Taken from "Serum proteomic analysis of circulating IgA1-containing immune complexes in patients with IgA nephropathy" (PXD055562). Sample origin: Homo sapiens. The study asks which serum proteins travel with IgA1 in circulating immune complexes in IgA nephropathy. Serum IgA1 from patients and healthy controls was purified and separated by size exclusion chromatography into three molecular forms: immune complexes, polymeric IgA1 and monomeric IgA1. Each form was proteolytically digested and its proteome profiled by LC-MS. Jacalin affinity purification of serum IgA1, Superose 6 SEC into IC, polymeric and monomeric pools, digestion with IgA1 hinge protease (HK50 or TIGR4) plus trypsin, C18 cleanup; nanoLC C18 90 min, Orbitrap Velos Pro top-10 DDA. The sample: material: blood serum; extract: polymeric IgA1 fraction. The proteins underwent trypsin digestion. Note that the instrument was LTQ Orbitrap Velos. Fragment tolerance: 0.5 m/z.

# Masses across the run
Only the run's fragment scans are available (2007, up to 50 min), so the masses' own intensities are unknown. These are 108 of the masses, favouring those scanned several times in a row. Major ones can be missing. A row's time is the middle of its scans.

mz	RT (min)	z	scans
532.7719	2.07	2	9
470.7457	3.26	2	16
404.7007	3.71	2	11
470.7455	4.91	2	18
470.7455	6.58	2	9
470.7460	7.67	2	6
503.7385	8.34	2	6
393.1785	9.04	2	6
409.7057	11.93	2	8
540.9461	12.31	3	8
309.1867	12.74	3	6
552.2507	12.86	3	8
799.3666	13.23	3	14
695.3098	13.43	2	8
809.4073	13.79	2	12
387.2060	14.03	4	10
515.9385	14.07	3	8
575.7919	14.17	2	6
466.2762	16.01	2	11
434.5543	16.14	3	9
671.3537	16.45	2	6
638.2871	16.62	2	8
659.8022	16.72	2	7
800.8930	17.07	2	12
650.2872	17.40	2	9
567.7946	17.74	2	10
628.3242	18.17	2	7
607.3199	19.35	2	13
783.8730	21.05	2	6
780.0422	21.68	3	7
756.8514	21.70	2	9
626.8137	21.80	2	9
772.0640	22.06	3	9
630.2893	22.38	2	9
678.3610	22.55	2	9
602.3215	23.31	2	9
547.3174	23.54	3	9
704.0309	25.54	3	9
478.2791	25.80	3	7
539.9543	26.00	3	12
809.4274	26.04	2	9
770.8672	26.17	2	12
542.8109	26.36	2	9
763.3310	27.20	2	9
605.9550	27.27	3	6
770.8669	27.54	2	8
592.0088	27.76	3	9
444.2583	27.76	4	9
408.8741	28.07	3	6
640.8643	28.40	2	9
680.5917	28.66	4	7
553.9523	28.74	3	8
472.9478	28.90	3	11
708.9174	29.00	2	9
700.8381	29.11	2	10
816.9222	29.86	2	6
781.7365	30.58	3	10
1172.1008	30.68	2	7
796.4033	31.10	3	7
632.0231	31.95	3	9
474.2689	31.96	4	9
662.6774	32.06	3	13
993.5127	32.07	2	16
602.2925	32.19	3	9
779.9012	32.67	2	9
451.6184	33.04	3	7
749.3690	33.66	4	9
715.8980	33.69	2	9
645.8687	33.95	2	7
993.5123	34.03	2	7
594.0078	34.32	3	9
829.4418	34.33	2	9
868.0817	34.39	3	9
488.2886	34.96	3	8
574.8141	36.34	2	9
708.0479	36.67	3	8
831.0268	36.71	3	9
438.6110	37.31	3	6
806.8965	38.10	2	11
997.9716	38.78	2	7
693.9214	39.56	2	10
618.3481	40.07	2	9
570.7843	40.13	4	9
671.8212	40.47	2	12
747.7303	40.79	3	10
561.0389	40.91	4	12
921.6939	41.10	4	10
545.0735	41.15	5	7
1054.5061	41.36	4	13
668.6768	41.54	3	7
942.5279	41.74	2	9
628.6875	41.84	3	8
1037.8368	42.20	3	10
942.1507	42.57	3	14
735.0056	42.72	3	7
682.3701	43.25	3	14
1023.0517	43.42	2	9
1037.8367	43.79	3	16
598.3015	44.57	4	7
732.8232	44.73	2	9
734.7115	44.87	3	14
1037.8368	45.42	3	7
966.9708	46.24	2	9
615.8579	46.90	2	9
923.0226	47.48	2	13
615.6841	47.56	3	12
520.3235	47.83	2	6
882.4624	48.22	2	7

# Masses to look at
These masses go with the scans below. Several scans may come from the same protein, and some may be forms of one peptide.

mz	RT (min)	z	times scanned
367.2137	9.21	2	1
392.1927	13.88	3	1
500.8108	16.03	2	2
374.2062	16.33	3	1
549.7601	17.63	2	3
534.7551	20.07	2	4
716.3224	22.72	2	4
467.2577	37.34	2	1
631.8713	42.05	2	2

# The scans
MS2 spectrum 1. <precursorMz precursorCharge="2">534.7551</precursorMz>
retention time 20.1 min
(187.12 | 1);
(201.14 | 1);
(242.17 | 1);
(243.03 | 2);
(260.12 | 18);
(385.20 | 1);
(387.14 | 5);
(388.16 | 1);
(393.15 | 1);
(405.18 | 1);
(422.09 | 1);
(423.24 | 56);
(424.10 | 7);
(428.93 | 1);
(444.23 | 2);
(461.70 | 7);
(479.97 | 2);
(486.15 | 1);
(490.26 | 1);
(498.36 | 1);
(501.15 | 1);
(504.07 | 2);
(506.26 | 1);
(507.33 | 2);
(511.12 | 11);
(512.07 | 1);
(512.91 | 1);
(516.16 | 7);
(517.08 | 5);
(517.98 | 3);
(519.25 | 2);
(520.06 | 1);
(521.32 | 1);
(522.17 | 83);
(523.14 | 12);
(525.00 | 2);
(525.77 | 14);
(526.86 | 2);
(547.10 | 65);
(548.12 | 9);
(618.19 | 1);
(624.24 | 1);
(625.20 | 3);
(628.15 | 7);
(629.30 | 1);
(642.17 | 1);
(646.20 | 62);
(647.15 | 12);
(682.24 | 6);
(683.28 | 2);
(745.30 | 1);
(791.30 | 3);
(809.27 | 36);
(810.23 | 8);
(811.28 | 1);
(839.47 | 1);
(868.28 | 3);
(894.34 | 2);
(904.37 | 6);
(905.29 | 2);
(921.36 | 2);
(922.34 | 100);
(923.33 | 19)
Ion assignments: 922.34 (b7) | 646.20 (y5) | 423.24 (b3) | 809.27 (y6 or b6) | 923.33 (b7 13C) | 260.12 (y2 or b2) | 525.77 (p-H2O++) | 647.15 (y5 13C) | 628.15 (y5-H2O) | 424.10 (b3 13C) | 904.37 (b7-H2O)
Best candidate: QMYEEQIK - 95%
Source protein: Rho GTPase-activating protein 25 (ARHGAP25, P42331)

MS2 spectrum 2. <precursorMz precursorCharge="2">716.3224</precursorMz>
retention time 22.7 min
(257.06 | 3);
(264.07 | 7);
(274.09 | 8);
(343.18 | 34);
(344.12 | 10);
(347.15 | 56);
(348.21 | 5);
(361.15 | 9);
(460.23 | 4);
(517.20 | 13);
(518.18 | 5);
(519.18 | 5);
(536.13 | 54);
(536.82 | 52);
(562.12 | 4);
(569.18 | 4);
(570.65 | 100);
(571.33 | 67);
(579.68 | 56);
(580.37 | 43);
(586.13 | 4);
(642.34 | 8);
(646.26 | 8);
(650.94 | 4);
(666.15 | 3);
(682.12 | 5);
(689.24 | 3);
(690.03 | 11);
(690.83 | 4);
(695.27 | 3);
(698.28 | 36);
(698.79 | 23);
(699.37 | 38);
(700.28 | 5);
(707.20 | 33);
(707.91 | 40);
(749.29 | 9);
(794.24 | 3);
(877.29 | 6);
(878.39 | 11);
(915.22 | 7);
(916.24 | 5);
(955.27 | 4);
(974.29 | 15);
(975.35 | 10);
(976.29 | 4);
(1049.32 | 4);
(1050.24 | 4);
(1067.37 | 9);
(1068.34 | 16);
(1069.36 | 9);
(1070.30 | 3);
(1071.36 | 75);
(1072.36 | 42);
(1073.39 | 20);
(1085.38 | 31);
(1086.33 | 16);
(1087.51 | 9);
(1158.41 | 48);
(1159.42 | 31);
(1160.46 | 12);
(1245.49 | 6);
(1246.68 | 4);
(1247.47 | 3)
Ion assignments: 1071.36 (y10) | 579.68 (y11++) | 347.15 (y3) | 536.13 (y10++) | 1158.41 (y11) | 1072.36 (y10 13C) | 707.20 (p-H2O++) | 1085.38 (b10) | 1159.42 (y11 13C) | 1068.34 (b10-NH3) | 1086.33 (b10 13C) | 974.29 (y9) | 517.20 (y5) | 975.35 (y9 13C) | 1067.37 (b10-H2O) | 361.15 (b3) | 1069.36 (b10-NH3 13C) | 749.29 (y7) | 274.09 (b2) | 646.26 (y6) | 915.22 (b8) | 877.29 (y8) | 1245.49 (y12) | 518.18 (y5 13C) | 955.27 (b9-NH3) | 460.23 (y4) | 1246.68 (y12 13C) | 666.15 (b6-NH3)
Best candidate: WSSPPQCEGLPCK - 99%
Source protein: Complement factor H (CFH, P08603)

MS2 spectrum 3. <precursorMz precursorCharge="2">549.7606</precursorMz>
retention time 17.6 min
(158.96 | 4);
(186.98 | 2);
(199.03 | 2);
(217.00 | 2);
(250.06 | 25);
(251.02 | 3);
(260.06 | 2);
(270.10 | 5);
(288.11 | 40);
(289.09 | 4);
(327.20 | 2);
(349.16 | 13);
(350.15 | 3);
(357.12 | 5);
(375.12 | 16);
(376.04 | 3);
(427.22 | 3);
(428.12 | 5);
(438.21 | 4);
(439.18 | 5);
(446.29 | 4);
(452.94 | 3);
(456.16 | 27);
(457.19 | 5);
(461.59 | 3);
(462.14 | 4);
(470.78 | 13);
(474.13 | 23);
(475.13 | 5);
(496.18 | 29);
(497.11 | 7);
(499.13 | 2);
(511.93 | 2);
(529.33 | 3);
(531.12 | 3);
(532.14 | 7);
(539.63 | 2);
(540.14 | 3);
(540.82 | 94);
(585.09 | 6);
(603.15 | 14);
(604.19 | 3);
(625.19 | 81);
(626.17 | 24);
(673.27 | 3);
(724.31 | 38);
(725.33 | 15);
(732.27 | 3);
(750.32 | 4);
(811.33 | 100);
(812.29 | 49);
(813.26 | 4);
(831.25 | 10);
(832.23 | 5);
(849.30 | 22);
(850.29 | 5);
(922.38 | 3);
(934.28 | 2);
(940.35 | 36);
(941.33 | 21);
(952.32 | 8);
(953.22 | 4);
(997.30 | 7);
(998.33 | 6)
Ion assignments: 811.33 (y7) | 540.82 (p-H2O++) | 625.19 (y5) | 812.29 (y7 13C) | 288.11 (b3) | 724.31 (y6) | 940.35 (y8) | 496.18 (y4) | 456.16 (b5-H2O) | 250.06 (y2) | 626.17 (y5 13C) | 474.13 (b5) | 849.30 (b8) | 941.33 (y8 13C) | 375.12 (b4) | 725.33 (y6 13C) | 603.15 (b6) | 470.78 (y8++) | 349.16 (y3) | 831.25 (b8-H2O) | 952.32 (b9) | 497.11 (y4 13C) | 997.30 (y9) | 585.09 (b6-H2O) | 357.12 (b4-H2O) | 850.29 (b8 13C) | 832.23 (b8-H2O 13C) | 475.13 (b5 13C) | 270.10 (b3-H2O) | 457.19 (b5-H2O 13C) | 953.22 (b9 13C) | 750.32 (b7) | 158.96 (b2) | 922.38 (y8-H2O) | 604.19 (b6 13C) | 732.27 (b7-H2O) | 350.15 (y3 13C) | 376.04 (b4 13C) | 934.28 (b9-H2O) | 499.13 (y9++) | 260.06 (a3)
Best candidate: TGESVEFVCK - 99%
Source protein: Complement factor H (CFH, P08603)

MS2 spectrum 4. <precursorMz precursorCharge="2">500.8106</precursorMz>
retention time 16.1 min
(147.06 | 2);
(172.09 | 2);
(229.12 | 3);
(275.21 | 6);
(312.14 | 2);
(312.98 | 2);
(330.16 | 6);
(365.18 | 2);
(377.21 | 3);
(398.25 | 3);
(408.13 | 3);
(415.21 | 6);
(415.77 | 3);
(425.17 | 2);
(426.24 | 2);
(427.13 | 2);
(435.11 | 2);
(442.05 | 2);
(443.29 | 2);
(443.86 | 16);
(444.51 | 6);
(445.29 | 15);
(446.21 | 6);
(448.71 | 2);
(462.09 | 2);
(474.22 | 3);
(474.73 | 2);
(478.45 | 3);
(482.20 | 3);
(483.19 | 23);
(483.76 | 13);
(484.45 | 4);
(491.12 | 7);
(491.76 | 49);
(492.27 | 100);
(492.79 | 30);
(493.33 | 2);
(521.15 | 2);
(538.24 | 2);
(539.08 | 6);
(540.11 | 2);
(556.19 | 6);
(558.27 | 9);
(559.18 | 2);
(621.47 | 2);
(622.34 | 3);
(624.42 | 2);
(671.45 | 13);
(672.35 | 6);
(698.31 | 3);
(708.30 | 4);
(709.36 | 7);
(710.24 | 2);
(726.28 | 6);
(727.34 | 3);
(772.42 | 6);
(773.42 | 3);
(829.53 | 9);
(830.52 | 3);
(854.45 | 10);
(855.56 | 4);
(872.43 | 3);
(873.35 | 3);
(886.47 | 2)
Ion assignments: 492.27 (p-H2O++) | 443.86 (y9++) | 445.29 (y4) | 671.45 (y6) | 854.45 (b9) | 558.27 (y5) | 829.53 (y8) | 709.36 (b8-NH3) | 772.42 (y7) | 330.16 (b4) | 726.28 (b8) | 275.21 (y2) | 672.35 (y6 13C) | 446.21 (y4 13C) | 556.19 (b6) | 855.56 (b9 13C) | 708.30 (b8-H2O) | 830.52 (y8 13C) | 773.42 (y7 13C) | 727.34 (b8 13C) | 229.12 (b3) | 425.17 (b5-H2O) | 147.06 (y1) | 443.29 (b5) | 312.14 (b4-H2O) | 172.09 (b2) | 559.18 (y5 13C) | 538.24 (b6-H2O) | 710.24 (b8-NH3 13C)
Best candidate: NGGTLLGLKK - 99%
Source protein: Alpha-2-macroglobulin (A2M, P01023)

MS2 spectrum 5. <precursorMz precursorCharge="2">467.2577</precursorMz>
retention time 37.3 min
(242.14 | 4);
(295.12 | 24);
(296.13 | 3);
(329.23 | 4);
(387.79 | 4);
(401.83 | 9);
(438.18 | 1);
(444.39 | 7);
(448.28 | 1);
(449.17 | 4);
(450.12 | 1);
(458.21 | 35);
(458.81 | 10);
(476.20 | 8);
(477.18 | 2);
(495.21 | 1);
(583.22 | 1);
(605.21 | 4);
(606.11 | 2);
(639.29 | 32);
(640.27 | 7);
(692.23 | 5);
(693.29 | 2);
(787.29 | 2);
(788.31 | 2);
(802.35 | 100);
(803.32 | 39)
Ion assignments: 802.35 (b6) | 803.32 (b6 13C) | 639.29 (b5) | 295.12 (y2) | 401.83 (b6++) | 476.20 (b4) | 640.27 (b5 13C) | 692.23 (y5) | 605.21 (y4) | 242.14 (b2) | 329.23 (b3) | 693.29 (y5 13C) | 477.18 (b4 13C) | 606.11 (y4 13C)
Best candidate: KLSFYYL - 99%
Source protein: Alpha-2-macroglobulin (A2M, P01023)

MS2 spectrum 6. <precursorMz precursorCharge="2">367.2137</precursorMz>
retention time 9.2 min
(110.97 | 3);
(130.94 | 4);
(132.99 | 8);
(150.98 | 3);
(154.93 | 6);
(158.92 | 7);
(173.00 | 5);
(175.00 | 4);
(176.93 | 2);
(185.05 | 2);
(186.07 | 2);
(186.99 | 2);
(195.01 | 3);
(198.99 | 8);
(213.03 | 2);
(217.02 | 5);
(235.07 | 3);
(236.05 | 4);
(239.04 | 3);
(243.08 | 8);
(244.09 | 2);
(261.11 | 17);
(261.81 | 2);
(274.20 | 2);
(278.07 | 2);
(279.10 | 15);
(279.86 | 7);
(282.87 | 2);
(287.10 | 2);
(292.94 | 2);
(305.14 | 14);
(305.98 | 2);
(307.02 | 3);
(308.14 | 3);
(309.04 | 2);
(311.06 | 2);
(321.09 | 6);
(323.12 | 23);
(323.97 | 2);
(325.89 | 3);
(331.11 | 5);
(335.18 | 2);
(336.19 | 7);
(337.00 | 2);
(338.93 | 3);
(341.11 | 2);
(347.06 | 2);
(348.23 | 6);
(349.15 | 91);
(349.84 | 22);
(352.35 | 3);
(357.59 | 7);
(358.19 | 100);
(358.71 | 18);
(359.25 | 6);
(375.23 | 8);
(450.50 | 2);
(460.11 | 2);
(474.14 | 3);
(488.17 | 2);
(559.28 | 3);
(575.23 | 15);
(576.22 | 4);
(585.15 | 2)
Ion assignments: 358.19 (p-H2O++) | 279.10 (y5-H2O++) | 575.23 (y5) | 375.23 (y3) | 158.92 (b2) | 175.00 (y1) | 576.22 (y5 13C) | 130.94 (a2) | 559.28 (b6)
Best candidate: GTSLSIR - 55%

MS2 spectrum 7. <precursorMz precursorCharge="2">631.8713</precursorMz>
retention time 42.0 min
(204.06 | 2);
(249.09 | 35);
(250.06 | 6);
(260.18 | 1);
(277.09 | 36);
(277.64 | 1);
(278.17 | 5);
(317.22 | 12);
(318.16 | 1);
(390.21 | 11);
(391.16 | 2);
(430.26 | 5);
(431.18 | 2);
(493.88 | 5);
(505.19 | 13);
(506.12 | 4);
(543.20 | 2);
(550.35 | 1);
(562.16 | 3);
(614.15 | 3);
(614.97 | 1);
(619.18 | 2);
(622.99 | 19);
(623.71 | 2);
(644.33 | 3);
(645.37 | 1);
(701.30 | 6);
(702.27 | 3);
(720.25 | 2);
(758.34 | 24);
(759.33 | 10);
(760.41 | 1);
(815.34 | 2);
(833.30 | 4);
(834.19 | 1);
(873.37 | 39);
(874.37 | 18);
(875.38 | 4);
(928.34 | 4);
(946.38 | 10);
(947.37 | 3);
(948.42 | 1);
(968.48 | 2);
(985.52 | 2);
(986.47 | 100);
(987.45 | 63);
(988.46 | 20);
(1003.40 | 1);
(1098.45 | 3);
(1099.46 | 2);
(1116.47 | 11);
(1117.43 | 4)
Ion assignments: 986.47 (b9-NH3) | 987.45 (b9-NH3 13C) | 622.99 (p-H2O++) | 1116.47 (b10) | 1117.43 (b10 13C) | 644.33 (b6) | 1098.45 (b10-H2O) | 543.20 (b5) | 645.37 (b6 13C) | 260.18 (y2)
Best candidate: NVTEVTLFVLK - 75%
Source protein: Olfactory receptor 5T2 (OR5T2, Q8NGG2), if the peptide is right

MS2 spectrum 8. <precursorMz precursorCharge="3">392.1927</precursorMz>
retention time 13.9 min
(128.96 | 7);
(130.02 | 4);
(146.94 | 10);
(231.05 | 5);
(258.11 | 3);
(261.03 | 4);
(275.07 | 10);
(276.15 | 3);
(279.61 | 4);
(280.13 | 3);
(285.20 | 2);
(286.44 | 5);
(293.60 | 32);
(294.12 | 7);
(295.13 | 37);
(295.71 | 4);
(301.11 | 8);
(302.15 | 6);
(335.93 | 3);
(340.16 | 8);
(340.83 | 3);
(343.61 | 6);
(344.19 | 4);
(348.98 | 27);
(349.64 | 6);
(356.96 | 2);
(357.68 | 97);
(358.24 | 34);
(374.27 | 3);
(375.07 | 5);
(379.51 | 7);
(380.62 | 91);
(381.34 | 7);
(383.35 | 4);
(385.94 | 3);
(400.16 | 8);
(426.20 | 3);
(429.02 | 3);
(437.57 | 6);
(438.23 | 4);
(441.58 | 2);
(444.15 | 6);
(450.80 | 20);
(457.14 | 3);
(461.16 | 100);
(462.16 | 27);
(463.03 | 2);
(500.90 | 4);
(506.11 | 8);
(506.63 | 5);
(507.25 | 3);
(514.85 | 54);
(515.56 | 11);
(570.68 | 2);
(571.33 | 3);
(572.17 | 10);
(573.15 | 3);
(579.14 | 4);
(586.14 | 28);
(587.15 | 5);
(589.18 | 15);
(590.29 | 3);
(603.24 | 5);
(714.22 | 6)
Ion assignments: 461.16 (y3) | 357.68 (b6++) | 514.85 (b8++) | 295.13 (y4++) | 293.60 (b5++) | 586.14 (b5) | 348.98 (b6-H2O++ or b6-NH3++) | 462.16 (y3 13C) | 450.80 (b7++) | 589.18 (y4) | 275.07 (y2) | 146.94 (y1) | 572.17 (y4-NH3) | 301.11 (b2) | 400.16 (b3) | 714.22 (b6) | 444.15 (y3-NH3) | 587.15 (b5 13C) | 590.29 (y4 13C) | 573.15 (y4-NH3 13C) | 457.14 (b4)
Best candidate: YHVGEQWQK - 99%
Source protein: Fibronectin (FN1, P02751)

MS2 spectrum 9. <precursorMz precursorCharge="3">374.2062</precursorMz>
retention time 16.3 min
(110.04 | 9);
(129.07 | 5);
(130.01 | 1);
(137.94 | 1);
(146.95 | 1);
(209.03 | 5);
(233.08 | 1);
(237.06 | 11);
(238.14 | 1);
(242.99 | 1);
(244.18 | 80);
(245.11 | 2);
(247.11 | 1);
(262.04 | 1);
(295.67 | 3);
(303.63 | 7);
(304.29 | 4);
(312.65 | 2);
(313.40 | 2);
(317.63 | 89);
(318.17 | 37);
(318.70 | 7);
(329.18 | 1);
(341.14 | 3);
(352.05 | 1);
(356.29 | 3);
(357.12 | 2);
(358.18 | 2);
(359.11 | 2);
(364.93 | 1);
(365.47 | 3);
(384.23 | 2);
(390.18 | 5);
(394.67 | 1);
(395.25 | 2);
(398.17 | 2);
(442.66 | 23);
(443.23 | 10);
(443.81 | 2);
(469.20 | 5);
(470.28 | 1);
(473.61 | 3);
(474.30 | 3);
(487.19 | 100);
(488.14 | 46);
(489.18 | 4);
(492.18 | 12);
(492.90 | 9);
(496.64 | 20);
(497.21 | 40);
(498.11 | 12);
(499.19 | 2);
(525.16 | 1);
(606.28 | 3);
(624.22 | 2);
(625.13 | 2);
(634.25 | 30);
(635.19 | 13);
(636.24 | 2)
Ion assignments: 487.19 (y4) | 317.63 (b5++) | 244.18 (y4++) | 497.21 (b4) | 634.25 (b5) | 442.66 (y7++) | 635.19 (b5 13C) | 498.11 (b4 13C) | 492.18 (y8++) | 237.06 (b2) | 110.04 (immonium H) | 390.18 (y3) | 129.07 (y1-H2O) | 384.23 (b3)
Best candidate: HVFIHPGWK - 99%
Source protein: Complement C1s subcomponent (C1S, P09871)

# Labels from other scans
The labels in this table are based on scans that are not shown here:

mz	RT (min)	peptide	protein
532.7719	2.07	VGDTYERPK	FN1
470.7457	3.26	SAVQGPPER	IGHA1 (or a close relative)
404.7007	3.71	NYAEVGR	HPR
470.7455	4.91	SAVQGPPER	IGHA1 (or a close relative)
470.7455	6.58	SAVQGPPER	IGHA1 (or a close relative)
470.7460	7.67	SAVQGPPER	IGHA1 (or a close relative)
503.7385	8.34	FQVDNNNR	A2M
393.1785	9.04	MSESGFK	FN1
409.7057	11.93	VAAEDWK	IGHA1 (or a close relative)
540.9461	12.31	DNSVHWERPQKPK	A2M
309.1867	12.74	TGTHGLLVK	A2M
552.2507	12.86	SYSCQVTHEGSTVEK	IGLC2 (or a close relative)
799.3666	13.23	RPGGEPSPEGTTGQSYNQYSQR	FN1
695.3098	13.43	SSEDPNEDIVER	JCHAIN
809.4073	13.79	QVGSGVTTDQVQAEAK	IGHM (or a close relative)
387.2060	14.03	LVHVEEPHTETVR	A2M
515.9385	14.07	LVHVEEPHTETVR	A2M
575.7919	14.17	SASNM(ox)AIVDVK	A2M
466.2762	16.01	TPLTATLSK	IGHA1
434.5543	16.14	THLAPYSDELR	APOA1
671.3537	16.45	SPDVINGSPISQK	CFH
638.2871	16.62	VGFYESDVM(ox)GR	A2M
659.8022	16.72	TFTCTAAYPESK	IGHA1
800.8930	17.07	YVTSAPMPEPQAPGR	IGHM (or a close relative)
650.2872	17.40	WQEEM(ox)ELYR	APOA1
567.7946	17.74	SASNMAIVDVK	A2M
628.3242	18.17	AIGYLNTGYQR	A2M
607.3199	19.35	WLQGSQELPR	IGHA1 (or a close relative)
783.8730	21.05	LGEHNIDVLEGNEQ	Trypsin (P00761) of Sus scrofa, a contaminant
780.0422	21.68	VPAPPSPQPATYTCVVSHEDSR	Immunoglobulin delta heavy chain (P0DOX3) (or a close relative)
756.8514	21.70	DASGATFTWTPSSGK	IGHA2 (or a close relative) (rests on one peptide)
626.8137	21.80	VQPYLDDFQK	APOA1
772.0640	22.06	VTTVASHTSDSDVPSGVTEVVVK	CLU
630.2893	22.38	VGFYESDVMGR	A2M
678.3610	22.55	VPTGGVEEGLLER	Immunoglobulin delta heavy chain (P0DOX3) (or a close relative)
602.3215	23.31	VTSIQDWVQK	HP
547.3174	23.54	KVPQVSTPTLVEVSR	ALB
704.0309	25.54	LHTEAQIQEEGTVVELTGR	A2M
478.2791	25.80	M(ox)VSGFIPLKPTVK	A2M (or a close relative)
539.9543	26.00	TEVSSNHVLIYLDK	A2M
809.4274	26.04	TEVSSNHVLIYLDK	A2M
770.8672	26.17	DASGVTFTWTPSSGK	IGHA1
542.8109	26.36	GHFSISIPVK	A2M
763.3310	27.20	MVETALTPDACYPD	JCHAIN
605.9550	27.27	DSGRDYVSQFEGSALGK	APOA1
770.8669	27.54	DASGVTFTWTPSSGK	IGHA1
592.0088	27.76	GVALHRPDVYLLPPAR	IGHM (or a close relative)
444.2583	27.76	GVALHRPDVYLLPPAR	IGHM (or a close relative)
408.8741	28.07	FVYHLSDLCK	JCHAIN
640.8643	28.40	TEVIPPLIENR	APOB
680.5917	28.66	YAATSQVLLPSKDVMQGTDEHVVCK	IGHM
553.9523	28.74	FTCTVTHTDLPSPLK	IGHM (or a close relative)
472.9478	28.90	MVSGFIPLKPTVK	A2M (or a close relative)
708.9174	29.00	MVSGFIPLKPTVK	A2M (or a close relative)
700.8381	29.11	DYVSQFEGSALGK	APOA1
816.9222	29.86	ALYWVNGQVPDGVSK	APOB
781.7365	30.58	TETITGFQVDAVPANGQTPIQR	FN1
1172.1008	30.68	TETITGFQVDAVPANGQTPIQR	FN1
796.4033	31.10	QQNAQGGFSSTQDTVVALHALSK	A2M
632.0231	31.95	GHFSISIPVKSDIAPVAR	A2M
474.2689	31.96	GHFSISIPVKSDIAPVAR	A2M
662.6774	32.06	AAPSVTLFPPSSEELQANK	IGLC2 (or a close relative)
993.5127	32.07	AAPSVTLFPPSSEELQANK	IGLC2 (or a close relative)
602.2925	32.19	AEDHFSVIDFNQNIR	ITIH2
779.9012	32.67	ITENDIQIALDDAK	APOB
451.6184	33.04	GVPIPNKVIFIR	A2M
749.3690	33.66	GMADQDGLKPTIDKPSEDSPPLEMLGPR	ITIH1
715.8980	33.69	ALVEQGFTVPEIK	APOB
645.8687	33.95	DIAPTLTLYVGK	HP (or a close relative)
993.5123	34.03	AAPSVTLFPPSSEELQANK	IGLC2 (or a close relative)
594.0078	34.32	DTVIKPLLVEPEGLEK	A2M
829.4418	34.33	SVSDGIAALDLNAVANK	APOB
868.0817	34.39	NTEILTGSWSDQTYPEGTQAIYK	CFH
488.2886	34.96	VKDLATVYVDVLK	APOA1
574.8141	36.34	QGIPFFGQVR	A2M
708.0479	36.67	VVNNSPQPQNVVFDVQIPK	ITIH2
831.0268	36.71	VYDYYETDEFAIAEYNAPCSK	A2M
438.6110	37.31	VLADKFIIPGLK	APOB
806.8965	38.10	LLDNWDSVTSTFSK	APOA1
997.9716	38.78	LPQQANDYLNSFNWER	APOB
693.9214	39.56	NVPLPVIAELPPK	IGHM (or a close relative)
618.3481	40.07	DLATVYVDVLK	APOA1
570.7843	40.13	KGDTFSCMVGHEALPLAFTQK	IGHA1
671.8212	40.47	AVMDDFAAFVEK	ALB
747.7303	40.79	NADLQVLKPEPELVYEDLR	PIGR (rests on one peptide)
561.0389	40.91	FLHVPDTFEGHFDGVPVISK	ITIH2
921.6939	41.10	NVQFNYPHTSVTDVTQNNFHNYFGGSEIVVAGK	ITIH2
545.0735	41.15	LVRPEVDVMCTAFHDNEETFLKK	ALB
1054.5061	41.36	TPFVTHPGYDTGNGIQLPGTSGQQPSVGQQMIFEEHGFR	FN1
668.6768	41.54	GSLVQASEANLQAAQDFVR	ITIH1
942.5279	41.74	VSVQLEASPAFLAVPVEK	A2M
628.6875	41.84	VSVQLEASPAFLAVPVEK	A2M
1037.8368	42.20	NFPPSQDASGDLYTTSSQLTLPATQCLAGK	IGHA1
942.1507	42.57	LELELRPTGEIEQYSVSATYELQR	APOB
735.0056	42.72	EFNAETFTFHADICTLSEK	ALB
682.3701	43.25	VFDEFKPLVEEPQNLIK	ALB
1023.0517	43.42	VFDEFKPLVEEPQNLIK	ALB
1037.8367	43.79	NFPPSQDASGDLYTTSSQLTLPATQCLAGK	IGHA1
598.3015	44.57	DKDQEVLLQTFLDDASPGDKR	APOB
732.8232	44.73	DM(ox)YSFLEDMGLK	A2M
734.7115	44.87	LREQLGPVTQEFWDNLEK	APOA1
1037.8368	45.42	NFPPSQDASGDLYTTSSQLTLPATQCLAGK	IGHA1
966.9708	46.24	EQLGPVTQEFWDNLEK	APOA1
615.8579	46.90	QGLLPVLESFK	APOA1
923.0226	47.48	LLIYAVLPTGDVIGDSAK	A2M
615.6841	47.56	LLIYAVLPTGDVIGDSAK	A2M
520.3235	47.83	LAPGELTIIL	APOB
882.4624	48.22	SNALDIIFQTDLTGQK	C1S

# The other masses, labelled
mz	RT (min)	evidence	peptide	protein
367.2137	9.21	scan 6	GTSLSIR (uncertain)	-
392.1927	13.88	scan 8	YHVGEQWQK	FN1
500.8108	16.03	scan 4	NGGTLLGLKK	A2M
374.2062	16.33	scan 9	HVFIHPGWK	C1S
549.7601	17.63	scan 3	TGESVEFVCK	CFH
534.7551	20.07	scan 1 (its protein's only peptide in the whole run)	QMYEEQIK	ARHGAP25 (rests on one peptide)
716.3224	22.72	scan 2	WSSPPQCEGLPCK	CFH
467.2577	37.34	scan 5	KLSFYYL	A2M
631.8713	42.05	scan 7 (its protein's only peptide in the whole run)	NVTEVTLFVLK (uncertain)	OR5T2, if the peptide is right (rests on one peptide)

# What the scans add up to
- Scans 2 and 3: 2 peptides of Complement factor H (CFH, P08603). These scans cover residues 920-932 and 1193-1202 of its 1231 residues.
- Scans 4 and 5: 2 peptides of Alpha-2-macroglobulin (A2M, P01023). These scans cover residues 483-498 of its 1474 residues.